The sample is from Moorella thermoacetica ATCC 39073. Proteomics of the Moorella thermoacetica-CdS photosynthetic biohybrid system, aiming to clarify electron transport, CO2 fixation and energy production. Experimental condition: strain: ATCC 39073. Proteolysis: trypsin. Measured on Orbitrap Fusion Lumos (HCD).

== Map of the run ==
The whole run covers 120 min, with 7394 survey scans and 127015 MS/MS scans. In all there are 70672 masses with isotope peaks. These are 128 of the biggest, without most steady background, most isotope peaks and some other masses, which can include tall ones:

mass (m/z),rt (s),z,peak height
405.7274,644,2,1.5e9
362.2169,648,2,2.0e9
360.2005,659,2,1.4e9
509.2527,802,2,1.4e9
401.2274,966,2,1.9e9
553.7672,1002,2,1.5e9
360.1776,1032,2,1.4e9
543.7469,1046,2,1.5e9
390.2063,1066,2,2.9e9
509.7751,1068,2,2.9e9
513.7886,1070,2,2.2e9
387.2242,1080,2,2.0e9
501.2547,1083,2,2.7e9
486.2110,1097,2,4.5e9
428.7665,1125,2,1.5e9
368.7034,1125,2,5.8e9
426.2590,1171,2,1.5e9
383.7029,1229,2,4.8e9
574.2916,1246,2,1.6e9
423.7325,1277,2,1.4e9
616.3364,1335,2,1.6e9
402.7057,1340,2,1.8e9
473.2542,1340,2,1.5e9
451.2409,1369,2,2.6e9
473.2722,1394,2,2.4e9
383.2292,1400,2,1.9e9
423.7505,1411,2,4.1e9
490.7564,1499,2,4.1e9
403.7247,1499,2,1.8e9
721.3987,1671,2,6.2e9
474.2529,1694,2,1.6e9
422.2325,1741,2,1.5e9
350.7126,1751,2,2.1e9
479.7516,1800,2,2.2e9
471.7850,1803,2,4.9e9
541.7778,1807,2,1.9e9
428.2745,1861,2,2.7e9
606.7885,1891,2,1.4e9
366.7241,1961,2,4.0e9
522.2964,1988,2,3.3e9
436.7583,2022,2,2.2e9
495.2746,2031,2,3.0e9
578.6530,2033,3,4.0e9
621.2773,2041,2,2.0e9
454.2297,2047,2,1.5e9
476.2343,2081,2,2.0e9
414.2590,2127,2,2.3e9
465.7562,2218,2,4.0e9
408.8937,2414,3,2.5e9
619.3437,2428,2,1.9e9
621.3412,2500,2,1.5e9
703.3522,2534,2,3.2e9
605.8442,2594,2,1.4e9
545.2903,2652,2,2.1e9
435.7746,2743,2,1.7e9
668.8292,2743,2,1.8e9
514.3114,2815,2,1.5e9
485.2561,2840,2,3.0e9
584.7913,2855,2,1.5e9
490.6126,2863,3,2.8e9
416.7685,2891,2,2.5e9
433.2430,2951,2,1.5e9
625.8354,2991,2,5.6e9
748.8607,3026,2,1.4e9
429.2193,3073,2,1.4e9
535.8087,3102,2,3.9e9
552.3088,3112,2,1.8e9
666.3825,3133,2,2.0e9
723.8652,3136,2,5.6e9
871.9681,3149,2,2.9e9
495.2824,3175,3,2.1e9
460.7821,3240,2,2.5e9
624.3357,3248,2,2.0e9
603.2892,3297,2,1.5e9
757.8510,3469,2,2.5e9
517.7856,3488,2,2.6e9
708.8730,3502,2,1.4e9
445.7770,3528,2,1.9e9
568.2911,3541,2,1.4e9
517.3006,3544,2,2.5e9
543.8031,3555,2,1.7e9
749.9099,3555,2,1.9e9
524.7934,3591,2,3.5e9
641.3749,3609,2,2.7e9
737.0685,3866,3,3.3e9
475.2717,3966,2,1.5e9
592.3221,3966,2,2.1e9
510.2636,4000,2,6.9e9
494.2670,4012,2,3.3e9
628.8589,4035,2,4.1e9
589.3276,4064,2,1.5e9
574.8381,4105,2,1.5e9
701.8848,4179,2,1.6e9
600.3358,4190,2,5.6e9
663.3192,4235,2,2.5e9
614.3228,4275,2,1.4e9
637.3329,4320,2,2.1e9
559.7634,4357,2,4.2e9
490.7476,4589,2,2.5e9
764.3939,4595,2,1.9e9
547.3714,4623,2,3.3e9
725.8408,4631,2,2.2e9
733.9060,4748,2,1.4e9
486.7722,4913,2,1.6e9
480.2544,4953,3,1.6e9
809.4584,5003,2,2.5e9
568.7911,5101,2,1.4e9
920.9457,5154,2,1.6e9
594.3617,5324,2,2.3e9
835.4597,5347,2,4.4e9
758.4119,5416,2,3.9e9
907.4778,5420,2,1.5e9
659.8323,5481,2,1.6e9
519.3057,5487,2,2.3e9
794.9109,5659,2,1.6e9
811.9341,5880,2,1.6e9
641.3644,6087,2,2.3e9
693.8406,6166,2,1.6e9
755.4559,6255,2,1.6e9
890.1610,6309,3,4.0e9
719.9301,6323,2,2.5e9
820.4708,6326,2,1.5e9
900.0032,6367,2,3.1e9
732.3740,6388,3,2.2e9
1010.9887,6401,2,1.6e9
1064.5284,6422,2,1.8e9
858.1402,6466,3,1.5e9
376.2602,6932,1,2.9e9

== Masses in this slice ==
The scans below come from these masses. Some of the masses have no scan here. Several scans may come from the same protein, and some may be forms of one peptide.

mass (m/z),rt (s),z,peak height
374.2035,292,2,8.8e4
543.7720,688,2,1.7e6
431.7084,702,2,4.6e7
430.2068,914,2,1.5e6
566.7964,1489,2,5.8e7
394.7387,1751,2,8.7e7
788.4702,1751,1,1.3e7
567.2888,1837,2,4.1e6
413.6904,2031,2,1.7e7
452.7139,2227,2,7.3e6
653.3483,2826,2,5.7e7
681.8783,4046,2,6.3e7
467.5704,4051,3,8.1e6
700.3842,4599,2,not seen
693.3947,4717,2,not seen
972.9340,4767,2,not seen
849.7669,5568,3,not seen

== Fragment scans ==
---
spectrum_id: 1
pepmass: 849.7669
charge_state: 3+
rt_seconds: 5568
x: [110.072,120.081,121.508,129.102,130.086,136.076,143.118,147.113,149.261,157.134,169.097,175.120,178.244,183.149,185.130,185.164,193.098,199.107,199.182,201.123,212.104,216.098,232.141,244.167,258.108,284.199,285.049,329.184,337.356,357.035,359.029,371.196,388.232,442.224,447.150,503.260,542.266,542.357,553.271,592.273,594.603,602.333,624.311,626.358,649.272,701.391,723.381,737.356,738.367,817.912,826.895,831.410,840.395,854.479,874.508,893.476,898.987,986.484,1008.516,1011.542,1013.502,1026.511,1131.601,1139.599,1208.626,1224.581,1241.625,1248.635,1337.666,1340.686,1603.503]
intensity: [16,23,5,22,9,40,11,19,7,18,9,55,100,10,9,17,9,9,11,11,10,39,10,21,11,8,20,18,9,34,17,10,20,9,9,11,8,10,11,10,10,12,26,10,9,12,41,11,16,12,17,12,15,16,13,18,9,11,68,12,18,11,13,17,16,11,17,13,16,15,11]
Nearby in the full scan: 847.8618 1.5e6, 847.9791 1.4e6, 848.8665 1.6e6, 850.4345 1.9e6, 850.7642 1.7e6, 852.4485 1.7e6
Assignment: ALQEALEQAGAGAESLDGIVATGYGR
P(correct): 90%
Assignments: 1008.516 y10; 175.120 y1; 723.381 y7; 136.076 imm Y; 624.311 y6; 157.134 a2; 329.184 int(VATG); 893.476 y9; 1208.626 y12; 1337.666 y13; 738.367 b7-NH3; 258.108 int(GAE); 553.271 y5; 626.358 b6; 232.141 y2; 371.196 int(LQE); 442.224 b4; 185.130 b2; 284.199 int(IVA)

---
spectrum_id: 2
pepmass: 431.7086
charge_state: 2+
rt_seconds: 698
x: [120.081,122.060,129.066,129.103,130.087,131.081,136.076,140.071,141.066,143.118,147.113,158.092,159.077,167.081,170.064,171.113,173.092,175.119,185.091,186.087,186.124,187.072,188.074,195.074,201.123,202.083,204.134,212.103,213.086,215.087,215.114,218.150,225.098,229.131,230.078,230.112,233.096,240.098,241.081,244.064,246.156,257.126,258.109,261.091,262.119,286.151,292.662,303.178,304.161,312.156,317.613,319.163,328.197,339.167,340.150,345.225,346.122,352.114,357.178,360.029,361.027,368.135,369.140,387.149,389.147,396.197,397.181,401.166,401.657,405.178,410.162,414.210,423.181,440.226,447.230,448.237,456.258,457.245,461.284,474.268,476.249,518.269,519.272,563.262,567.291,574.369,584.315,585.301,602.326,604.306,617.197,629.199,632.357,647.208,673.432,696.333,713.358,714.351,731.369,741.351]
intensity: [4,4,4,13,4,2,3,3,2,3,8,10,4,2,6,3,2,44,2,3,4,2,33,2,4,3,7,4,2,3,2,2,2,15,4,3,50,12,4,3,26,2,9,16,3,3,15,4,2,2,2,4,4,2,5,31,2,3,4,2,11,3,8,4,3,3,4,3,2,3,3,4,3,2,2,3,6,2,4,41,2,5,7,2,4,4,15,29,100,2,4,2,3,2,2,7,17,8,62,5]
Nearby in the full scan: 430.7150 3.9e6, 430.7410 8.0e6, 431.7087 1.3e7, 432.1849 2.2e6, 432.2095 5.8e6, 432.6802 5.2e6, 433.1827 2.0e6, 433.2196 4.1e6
Assignment: MEQEVAR
P(correct): 99%
Assignments: 602.326 y5; 731.369 y6; 233.096 a2; 175.119 y1; 474.268 y4; 345.225 y3; 585.301 y5-NH3; 246.156 y2; 713.358 y6-H2O; 261.091 b2; 292.662 y5-H2O²⁺; 229.131 y2-NH3; 584.315 y5-H2O; 240.098 int(EQ-H2O); 158.092 y1-NH3; 258.109 int(EQ); 369.140 int(EQE-H2O); 456.258 y4-H2O; 357.178 int(QEV); 328.197 y3-NH3; 387.149 int(EQE); 143.118 int(VA-CO); 171.113 int(VA); 230.112 int(EQ-CO); 389.147 b3; 339.167 int(QEV-H2O); 457.245 y4-NH3

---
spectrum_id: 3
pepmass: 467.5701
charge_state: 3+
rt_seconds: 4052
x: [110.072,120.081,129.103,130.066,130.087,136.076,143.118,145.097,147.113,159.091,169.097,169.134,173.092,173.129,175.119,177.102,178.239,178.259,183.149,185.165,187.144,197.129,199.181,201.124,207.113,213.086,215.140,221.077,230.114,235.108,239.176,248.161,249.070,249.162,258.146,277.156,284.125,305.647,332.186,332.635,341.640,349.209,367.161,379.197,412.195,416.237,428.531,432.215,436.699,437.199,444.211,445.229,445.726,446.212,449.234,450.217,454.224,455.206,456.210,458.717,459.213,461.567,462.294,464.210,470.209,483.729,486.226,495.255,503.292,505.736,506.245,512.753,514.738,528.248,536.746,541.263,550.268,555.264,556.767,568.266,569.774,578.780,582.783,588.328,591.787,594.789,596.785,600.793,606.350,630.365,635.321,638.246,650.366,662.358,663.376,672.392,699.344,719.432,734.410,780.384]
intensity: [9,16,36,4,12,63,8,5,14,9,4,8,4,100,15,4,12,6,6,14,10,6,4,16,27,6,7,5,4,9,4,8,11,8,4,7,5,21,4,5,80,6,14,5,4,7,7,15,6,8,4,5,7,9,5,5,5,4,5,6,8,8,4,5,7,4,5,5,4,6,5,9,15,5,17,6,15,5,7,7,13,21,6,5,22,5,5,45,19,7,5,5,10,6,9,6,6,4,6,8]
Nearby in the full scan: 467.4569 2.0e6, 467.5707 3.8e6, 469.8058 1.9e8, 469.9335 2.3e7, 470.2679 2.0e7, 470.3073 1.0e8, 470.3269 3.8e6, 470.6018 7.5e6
Assignment: SLTAGVDIGSLTTK, carrying a calcium ion in place of two protons (+37.947 Da) at an undetermined site
P(correct): 90%
Assignments: 173.129 a2; 600.793 y12²⁺; 129.103 y1-H2O; 591.787 y12-H2O²⁺; 606.350 y6; 201.124 b2; 550.268 y11²⁺; 147.113 y1; 130.087 y1-NH3; 461.567 precursor-H2O³⁺; 248.161 y2; 349.209 y3; 541.263 y11-H2O²⁺; 332.186 y3-NH3; 230.114 int(TAG); 258.146 int(IGS); 719.432 y7; 462.294 y4

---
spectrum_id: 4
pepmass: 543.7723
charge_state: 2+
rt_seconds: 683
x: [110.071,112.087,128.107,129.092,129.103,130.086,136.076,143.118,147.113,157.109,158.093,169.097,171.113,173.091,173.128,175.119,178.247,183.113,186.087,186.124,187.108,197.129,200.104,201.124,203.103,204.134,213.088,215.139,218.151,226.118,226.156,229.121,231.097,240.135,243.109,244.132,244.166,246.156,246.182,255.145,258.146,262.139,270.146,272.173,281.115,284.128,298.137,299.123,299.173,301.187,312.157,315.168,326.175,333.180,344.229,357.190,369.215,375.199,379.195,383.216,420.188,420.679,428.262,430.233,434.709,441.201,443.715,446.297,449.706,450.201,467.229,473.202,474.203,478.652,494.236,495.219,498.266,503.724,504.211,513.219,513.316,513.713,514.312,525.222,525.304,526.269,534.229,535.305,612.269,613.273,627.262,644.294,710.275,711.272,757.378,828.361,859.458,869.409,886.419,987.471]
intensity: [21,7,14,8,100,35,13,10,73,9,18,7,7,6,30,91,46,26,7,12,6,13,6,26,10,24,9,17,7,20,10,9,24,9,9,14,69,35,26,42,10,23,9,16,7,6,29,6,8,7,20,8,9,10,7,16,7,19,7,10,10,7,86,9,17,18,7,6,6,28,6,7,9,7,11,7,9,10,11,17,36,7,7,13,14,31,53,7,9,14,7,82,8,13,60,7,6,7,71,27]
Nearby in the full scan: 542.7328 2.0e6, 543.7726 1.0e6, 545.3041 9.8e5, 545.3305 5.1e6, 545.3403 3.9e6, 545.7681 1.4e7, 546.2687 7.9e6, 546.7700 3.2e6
Assignment: VTEITC(cam)HAR
P(correct): 99%
Assignments: 175.119 y1; 644.294 y5; 886.419 y7; 757.378 y6; 246.156 y2; 173.128 a2; 987.471 y8; 183.113 b2-H2O; 201.124 b2; 110.071 imm H; 312.157 b3-H2O; 158.093 y1-NH3; 434.709 y7-H2O²⁺; 504.211 int(EITC(cam)); 494.236 y8²⁺; 383.216 y3; 157.109 y1-H2O; 443.715 y7²⁺; 379.195 y6²⁺; 627.262 y5-NH3; 112.087 imm R-NH3

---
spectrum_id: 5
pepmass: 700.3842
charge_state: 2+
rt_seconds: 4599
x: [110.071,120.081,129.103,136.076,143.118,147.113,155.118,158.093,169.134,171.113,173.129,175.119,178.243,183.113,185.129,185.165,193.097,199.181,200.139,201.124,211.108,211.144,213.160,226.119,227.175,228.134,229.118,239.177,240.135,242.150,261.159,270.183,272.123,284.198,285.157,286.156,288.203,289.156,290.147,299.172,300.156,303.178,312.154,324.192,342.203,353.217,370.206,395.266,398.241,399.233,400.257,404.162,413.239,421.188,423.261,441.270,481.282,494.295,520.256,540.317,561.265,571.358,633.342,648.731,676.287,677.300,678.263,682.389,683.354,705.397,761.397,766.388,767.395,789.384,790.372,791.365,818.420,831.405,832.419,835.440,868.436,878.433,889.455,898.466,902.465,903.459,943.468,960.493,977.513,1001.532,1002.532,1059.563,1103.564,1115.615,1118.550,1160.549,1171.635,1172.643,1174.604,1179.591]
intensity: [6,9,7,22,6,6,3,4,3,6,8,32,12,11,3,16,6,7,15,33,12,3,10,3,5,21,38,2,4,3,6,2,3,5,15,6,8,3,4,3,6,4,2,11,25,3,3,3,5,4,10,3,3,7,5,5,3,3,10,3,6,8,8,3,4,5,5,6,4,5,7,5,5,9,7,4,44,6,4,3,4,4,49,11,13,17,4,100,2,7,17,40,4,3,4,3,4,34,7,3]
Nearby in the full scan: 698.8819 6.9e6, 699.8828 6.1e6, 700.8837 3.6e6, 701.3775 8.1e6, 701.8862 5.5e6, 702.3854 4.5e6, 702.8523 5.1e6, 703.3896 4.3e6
Assignment: NLGLVIIDEEQR picked at isotope +1
P(correct): 90%
Assignments: 175.119 y1; 228.134 b2; 1002.532 y8 isotope; 200.139 a2; 285.157 b3; 902.465 y7; 211.108 b2-NH3; 789.384 y6; 1001.532 y8; 561.265 y4; 286.156 y2-NH3; 398.241 b4; 158.093 y1-NH3; 303.178 y2; 1171.635 y10; 676.287 y5
Likely co-fragmented peptide: EVLVAAGQLVMDR (2+), giving 229.118 b2; 290.147 y2; 342.203 b3; 421.188 y3; 441.270 b4; 520.256 y4; 633.342 y5; 761.397 y6; 818.420 y7; 889.455 y8; 960.493 y9; 1059.563 y10; 1172.643 y11

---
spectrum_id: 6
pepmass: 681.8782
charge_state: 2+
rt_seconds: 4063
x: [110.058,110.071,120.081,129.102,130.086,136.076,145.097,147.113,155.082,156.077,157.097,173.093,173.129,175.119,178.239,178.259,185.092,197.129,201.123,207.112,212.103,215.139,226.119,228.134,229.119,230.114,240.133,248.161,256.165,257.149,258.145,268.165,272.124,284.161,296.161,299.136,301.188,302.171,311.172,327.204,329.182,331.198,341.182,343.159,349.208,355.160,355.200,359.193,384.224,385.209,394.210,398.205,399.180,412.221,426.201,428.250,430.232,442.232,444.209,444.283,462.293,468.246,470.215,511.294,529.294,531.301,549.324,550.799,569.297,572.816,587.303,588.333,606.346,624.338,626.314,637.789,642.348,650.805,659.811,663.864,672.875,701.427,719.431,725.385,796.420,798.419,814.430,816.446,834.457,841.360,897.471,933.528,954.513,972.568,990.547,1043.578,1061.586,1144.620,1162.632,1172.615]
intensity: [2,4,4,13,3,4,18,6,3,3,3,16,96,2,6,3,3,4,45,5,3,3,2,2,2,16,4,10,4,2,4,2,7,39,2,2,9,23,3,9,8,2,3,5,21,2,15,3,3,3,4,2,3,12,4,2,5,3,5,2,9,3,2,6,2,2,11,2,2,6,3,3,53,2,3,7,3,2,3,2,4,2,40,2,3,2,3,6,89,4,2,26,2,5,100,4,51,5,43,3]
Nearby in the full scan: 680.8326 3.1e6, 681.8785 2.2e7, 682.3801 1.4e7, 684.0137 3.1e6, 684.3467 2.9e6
Relative to scan 3, this peptide measures about 37.95 Da lighter. Shared peaks include that scan's b2, y1, y2, y3, y4, y6 and y7. Moved by the same mass, divided by the ion's charge: scan 3's y11²⁺ to 531.301.
Assignment: SLTAGVDIGSLTTK
P(correct): 99%
Assignments: 990.547 y10; 173.129 a2; 834.457 y8; 606.346 y6; 1061.586 y11; 201.123 b2; 1162.632 y12; 719.431 y7; 284.161 b3-H2O; 933.528 y9; 302.171 b3; 349.208 y3; 145.097 int(TA-CO); 173.093 int(TA); 230.114 int(TAG); 355.200 b4-H2O; 129.102 y1-H2O; 412.221 b5-H2O; 549.324 y5; 248.161 y2; 462.293 y4; 329.182 int(TAGV); 272.124 int(GVD); 147.113 y1; 572.816 y12-H2O²⁺; 816.446 y8-H2O; 430.232 b5; 343.159 int(AGVD); 1144.620 y12-H2O; 672.875 precursor-H2O²⁺; 258.145 int(IGS); 1043.578 y11-H2O; 197.129 int(LT-H2O); 240.133 int(IGS-H2O); 130.086 y1-NH3; 385.209 int(GVDI); 588.333 y6-H2O; 626.314 b7-H2O; 157.097 int(GV); 212.103 int(TAG-H2O); 155.082 int(TA-H2O); 359.193 int(GSLT); 215.139 int(LT); 796.420 b9-H2O; 814.430 b9; 529.294 b6; 228.134 int(AGV); 331.198 y3-H2O; 444.283 y4-H2O; 531.301 y11²⁺; 229.119 int(DI)

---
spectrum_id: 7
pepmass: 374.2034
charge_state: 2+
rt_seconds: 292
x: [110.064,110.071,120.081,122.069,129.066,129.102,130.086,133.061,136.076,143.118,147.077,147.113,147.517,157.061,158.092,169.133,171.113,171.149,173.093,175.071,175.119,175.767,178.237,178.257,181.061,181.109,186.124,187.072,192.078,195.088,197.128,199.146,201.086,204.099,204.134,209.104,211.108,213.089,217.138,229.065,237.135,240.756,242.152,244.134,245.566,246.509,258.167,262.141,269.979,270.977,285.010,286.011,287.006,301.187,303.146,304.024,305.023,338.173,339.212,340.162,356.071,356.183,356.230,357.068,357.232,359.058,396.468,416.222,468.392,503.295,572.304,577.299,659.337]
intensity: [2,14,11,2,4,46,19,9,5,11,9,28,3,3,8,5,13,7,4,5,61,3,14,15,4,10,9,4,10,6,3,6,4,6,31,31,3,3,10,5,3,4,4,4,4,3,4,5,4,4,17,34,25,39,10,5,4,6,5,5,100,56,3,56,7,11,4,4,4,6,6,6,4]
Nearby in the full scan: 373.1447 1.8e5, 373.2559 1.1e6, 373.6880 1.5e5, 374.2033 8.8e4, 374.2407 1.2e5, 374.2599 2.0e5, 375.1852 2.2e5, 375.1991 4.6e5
Assignment: no peptide assigned

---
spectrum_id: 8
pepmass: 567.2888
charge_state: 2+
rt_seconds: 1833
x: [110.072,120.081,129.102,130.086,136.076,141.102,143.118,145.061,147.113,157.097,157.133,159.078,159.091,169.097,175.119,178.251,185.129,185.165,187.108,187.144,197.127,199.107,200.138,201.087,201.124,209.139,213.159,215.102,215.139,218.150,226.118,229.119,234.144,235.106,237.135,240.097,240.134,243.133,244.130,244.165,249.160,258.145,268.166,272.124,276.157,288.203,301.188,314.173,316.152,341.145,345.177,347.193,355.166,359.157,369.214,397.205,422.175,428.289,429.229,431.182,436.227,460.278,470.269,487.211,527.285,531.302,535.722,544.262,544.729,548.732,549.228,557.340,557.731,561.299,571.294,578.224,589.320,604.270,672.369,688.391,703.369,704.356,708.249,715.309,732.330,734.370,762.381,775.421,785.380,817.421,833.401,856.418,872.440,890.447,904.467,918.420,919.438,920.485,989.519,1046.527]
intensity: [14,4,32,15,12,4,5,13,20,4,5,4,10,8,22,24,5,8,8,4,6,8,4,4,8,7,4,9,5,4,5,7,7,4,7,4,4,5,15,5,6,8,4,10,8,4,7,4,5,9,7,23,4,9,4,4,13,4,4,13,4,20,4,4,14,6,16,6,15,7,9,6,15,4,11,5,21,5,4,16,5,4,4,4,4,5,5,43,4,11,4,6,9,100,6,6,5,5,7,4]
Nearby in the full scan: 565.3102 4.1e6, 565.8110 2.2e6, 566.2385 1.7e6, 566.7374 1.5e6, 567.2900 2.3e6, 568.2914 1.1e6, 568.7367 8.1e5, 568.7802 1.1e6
Assignment: SGVN(deam)SVEIAEK
P(correct): 99%
Assignments: 890.447 y8; 775.421 y7; 129.102 y1-H2O; 347.193 y3; 589.320 y5; 147.113 y1; 460.278 y4; 688.391 y6; 244.130 b3; 130.086 y1-NH3; 145.061 b2; 272.124 int(GVN(deam)); 359.157 b4; 872.440 y8-H2O; 341.145 b4-H2O; 258.145 y2-H2O; 276.157 y2; 989.519 y9; 226.118 b3-H2O; 316.152 int(SVE); 314.173 int(EIA)

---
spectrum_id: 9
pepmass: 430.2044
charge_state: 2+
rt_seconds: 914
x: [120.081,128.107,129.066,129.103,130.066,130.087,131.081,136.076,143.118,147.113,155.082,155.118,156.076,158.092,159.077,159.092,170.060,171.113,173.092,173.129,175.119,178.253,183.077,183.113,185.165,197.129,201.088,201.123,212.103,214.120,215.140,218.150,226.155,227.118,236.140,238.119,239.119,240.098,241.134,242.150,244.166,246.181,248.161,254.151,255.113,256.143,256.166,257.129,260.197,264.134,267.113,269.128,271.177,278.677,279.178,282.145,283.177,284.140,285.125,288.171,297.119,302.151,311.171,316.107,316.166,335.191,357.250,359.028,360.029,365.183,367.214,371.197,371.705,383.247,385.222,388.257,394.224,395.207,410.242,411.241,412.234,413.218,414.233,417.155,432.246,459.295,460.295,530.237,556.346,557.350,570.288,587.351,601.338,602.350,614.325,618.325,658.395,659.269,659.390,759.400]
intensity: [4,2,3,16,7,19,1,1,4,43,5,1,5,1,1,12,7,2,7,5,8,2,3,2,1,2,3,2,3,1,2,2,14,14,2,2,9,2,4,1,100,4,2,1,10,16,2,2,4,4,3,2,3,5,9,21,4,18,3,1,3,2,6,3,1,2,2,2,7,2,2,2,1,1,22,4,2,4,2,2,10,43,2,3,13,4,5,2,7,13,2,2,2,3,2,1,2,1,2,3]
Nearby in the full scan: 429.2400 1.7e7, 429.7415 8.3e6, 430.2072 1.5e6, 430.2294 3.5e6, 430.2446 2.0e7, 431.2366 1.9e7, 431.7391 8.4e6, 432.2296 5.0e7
Compared with scan 4, the neutral mass is about 227.14 Da lighter. The peaks in common include scan 4's b2. Moved by the same mass: that scan's y3 to 156.076 (y1 here), y5 to 417.155 (y3 here), y6 to 530.237 (y4 here), y7 to 659.269 (y5 here).
Assignment: VTEITC(cam)H
P(correct): 60%
Assignments: 173.129 a2; 156.076 y1; 316.107 y2; 417.155 y3; 530.237 y4; 183.113 b2-H2O; 201.123 b2; 659.269 y5

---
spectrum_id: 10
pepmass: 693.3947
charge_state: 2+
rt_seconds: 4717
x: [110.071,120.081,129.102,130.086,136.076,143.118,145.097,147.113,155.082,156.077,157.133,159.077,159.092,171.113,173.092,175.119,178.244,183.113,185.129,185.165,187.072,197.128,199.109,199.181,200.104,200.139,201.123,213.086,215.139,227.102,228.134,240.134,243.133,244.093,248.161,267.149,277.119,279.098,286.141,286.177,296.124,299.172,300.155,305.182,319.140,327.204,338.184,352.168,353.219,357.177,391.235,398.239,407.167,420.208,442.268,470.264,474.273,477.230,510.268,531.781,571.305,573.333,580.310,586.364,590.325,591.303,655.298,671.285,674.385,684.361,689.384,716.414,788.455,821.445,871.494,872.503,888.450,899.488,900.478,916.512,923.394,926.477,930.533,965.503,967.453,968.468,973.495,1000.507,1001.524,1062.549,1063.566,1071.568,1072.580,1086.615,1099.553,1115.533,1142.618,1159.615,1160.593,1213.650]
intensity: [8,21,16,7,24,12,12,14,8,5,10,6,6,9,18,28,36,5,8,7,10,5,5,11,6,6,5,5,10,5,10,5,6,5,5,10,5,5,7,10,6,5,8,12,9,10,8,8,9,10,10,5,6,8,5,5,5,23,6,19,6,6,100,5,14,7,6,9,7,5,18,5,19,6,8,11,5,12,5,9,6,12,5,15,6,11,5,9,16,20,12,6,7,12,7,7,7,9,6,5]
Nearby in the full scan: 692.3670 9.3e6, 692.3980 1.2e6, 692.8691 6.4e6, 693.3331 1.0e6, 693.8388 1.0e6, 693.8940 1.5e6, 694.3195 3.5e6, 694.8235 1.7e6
Assignment: LIPPGSFTVALDR
P(correct): 98%
Assignments: 580.310 y11²⁺; 175.119 y1; 120.081 imm F; 1062.549 y10; 531.781 y10²⁺; 965.503 y9; 199.181 a2; 1159.615 y11; 300.155 int(ALD); 674.385 y6; 821.445 y7; 571.305 y11-H2O²⁺; 573.333 y5; 474.273 y4

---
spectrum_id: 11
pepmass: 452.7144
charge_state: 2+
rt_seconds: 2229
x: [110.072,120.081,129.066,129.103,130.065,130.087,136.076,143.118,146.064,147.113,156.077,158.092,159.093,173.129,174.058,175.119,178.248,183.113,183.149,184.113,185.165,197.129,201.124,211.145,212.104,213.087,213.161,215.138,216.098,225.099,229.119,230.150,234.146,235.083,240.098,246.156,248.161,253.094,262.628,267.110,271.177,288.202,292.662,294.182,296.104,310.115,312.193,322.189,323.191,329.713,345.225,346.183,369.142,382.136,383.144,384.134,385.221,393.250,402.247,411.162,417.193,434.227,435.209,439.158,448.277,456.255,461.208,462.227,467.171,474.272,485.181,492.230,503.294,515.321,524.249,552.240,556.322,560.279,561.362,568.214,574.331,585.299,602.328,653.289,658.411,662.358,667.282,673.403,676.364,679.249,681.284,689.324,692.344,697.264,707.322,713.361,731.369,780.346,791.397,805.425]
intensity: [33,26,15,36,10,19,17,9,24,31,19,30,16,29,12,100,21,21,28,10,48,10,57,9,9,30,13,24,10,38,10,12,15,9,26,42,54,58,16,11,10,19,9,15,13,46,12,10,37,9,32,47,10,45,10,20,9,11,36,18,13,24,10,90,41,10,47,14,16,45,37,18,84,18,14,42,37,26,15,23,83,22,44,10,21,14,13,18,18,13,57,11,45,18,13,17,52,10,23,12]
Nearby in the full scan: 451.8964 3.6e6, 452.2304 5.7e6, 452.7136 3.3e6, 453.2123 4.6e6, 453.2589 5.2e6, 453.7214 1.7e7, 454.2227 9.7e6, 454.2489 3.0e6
Compared with scan 2, this peptide measures about 42.01 Da heavier. Recurring here: that scan's y1, y2, y3, y4, y5 and y6.
Assignment: (ac)-MEQEVAR
P(correct): 99%
Assignments: 175.119 y1; 731.369 y6; 474.272 y4; 602.328 y5; 246.156 y2; 345.225 y3; 158.092 y1-NH3; 146.064 a1; 585.299 y5-NH3; 713.361 y6-H2O; 174.058 b1; 456.255 y4-H2O; 292.662 y5-H2O²⁺
Likely co-fragmented peptide: DGHEIEVATNLR (3+), giving 288.202 y2; 310.115 b3; 402.247 y3; 439.158 b4; 503.294 y4; 552.240 b5; 574.331 y5; 673.403 y6; 681.284 b6

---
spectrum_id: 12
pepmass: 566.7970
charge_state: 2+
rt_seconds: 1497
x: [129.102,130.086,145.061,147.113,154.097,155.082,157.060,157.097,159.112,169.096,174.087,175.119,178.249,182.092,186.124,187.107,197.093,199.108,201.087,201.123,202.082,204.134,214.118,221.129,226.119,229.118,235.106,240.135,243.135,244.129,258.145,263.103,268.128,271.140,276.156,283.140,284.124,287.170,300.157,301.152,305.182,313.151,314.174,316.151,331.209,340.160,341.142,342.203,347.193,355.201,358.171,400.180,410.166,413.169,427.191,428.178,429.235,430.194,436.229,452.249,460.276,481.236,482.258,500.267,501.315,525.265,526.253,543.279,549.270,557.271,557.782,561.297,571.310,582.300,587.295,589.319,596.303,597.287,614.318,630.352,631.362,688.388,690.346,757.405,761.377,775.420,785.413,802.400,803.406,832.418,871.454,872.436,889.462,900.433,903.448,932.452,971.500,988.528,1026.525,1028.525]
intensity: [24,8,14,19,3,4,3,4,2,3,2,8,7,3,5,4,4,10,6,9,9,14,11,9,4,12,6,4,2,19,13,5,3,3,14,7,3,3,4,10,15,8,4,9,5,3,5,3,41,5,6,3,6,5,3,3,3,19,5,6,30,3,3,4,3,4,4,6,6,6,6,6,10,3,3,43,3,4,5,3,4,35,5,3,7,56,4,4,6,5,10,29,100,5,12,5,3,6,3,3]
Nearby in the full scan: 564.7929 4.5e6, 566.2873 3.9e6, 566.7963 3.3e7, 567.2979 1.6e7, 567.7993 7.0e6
Compared with scan 8, the neutral mass is about 0.98 Da lighter. Recurring here: that scan's b3, y1, y2, y3, y4, y5, y6 and y7. Moved by the same mass: scan 8's b4 to 358.171, y8 to 889.462, y9 to 988.528.
Assignment: SGVNSVEIAEK
P(correct): 99%
Assignments: 889.462 y8; 775.420 y7; 589.319 y5; 347.193 y3; 688.388 y6; 460.276 y4; 872.436 y8-NH3; 129.102 y1-H2O; 244.129 b3; 147.113 y1; 430.194 int(NSVE); 145.061 b2; 276.156 y2; 258.145 y2-H2O; 214.118 int(VN); 571.310 y5-H2O; 871.454 y8-H2O; 301.152 int(VNS); 202.082 int(NS); 316.151 int(SVE); 130.086 y1-NH3; 283.140 int(VNS-H2O); 201.087 int(AE); 988.528 y9; 358.171 b4; 341.142 b4-NH3; 186.124 int(VN-CO); 436.229 y8-H2O²⁺; 226.119 b3-H2O; 187.107 int(SV); 157.097 int(GV); 757.405 y7-H2O; 271.140 int(GVN); 169.096 int(SV-H2O); 971.500 y9-NH3; 429.235 int(SVEI); 427.191 b5-H2O; 1028.525 y10-NH3; 342.203 int(VEI); 428.178 b5-NH3; 340.160 b4-H2O; 174.087 int(NS-CO); 159.112 int(SV-CO); 243.135 int(EI)
Likely co-fragmented peptide: VEAAAEASLDR (2+), giving 175.119 y1; 229.118 b2; 300.157 b3; 561.297 y5; 690.346 y6; 761.377 y7; 832.418 y8; 903.448 y9

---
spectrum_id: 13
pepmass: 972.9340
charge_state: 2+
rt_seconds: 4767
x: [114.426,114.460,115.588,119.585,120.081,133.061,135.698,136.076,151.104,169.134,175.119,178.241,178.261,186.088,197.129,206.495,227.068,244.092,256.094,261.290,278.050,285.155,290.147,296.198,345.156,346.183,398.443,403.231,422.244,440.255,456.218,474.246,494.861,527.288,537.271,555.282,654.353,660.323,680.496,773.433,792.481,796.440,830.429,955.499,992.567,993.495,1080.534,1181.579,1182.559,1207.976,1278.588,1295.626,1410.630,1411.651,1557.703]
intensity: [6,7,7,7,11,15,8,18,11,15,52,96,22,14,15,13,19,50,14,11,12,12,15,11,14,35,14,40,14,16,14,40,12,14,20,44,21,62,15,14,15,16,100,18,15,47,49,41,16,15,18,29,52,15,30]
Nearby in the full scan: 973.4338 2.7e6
Assignment: DQGSFDNTSYGLWQGNR
P(correct): 90%
Assignments: 830.429 y7; 660.323 y5; 1410.630 y12; 175.119 y1; 244.092 b2; 1080.534 y9; 993.495 y8; 1181.579 y10; 474.246 y4; 346.183 y3; 1557.703 y13; 1295.626 y11; 227.068 b2-NH3; 136.076 imm Y; 1278.588 y11-NH3; 186.088 int(QG); 120.081 imm F

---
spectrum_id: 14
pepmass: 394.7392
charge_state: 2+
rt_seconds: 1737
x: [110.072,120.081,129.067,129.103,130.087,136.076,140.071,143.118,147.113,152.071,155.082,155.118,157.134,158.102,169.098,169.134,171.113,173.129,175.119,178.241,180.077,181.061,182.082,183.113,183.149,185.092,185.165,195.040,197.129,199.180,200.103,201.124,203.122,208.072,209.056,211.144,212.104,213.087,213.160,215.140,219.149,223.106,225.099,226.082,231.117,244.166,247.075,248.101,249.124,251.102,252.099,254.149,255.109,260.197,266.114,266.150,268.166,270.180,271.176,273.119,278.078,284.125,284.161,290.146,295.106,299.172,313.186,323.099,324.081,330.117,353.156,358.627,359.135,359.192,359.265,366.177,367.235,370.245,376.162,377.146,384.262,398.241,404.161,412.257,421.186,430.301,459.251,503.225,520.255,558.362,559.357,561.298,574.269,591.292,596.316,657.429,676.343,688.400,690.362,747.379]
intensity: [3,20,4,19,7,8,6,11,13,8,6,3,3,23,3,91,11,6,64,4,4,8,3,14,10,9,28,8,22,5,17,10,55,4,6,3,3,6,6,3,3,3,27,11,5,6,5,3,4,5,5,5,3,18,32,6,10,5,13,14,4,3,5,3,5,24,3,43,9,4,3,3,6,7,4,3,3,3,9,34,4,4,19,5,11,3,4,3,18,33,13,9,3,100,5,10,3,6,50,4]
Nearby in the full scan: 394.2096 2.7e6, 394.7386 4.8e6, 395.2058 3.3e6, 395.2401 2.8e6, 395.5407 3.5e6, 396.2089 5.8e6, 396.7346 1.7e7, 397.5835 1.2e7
Assignment: MVGAAVLK
P(correct): 90%
Assignments: 203.122 a2; 558.362 y6; 129.103 y1-H2O; 260.197 y2; 147.113 y1; 657.429 y7; 130.087 y1-NH3; 231.117 b2; 359.265 y3; 430.301 y4

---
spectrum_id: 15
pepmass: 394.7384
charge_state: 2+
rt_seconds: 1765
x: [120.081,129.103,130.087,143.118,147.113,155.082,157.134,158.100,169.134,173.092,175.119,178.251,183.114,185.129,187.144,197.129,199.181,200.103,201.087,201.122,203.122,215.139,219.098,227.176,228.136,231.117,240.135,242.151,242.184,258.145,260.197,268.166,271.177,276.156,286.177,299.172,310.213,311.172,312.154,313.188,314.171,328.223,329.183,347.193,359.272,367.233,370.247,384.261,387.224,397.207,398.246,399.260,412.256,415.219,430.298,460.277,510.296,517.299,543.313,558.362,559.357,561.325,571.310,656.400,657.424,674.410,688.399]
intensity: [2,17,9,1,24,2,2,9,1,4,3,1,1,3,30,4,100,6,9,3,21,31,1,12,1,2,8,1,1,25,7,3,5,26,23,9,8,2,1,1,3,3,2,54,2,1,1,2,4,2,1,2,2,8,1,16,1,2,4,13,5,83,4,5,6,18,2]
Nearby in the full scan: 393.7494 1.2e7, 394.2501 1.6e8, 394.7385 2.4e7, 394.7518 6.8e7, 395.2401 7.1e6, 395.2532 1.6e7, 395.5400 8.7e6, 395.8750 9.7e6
Same precursor as scan 14 and at about the same time. Shared peaks include scan 14's b2, y1, y2, y3, y4, y6 and y7.
Assignment: MVGAAVLK
P(correct): 90%
Assignments: 147.113 y1; 203.122 a2; 129.103 y1-H2O; 558.362 y6; 130.087 y1-NH3; 260.197 y2; 657.424 y7; 231.117 b2; 359.272 y3; 430.298 y4

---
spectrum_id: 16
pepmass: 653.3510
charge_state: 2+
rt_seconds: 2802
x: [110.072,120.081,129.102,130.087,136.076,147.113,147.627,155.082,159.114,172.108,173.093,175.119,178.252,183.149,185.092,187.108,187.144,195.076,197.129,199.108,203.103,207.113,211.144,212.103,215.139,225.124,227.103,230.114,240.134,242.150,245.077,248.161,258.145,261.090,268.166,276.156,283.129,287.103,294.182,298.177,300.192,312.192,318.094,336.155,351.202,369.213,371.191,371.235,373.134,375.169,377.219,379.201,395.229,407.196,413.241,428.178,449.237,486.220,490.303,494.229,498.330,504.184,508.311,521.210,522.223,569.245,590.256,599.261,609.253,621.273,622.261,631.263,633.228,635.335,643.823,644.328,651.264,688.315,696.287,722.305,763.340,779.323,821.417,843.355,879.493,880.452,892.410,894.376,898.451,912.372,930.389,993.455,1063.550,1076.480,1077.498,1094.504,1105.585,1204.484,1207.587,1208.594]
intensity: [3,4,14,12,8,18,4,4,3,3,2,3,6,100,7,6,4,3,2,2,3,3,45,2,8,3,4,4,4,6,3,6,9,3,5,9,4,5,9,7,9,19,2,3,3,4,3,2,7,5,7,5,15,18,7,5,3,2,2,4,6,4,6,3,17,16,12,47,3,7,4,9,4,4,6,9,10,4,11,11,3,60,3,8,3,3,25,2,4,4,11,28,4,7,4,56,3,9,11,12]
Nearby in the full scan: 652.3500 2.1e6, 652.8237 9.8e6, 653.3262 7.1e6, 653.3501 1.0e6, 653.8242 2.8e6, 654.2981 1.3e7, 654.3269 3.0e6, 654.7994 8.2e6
Assignment: no peptide assigned

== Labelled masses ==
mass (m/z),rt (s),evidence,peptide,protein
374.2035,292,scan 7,no label,-
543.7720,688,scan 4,VTEITC(cam)HAR,CoA enzyme activase (Q2RJR9)
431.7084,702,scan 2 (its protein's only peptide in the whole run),MEQEVAR,tyrS (rests on one peptide)
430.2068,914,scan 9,VTEITC(cam)H (uncertain),"CoA enzyme activase (Q2RJR9), if the peptide is right"
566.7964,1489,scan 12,SGVNSVEIAEK,CoA enzyme activase (Q2RJR9)
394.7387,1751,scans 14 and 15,MVGAAVLK,CoA enzyme activase (Q2RJR9)
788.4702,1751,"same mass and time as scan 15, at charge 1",MVGAAVLK,CoA enzyme activase (Q2RJR9)
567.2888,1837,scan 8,SGVN(deam)SVEIAEK,CoA enzyme activase (Q2RJR9)
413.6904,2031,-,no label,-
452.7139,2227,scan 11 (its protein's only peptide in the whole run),(ac)-MEQEVAR,tyrS (rests on one peptide)
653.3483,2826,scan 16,no label,-
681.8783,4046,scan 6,SLTAGVDIGSLTTK,CoA enzyme activase (Q2RJR9)
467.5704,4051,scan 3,SLTAGVDIGSLTTK with a calcium ion in place of two protons (+37.947 Da); the site is not settled,CoA enzyme activase (Q2RJR9)
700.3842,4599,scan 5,NLGLVIIDEEQR picked at isotope +1,-
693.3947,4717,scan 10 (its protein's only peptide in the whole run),LIPPGSFTVALDR,rlmH (rests on one peptide)
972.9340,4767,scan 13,DQGSFDNTSYGLWQGNR,Zinc-ribbon domain-containing protein (Q2RL58)
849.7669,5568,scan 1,ALQEALEQAGAGAESLDGIVATGYGR,CoA enzyme activase (Q2RJR9)

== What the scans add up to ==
- Scans 1, 3, 4, 6, 8, 12, 14 and 15: 5 peptides of CoA enzyme activase (Moth_1005, Q2RJR9). These scans cover residues 2-15, 24-68 and 78-86 of its 255 residues. Scan 9 may belong here too.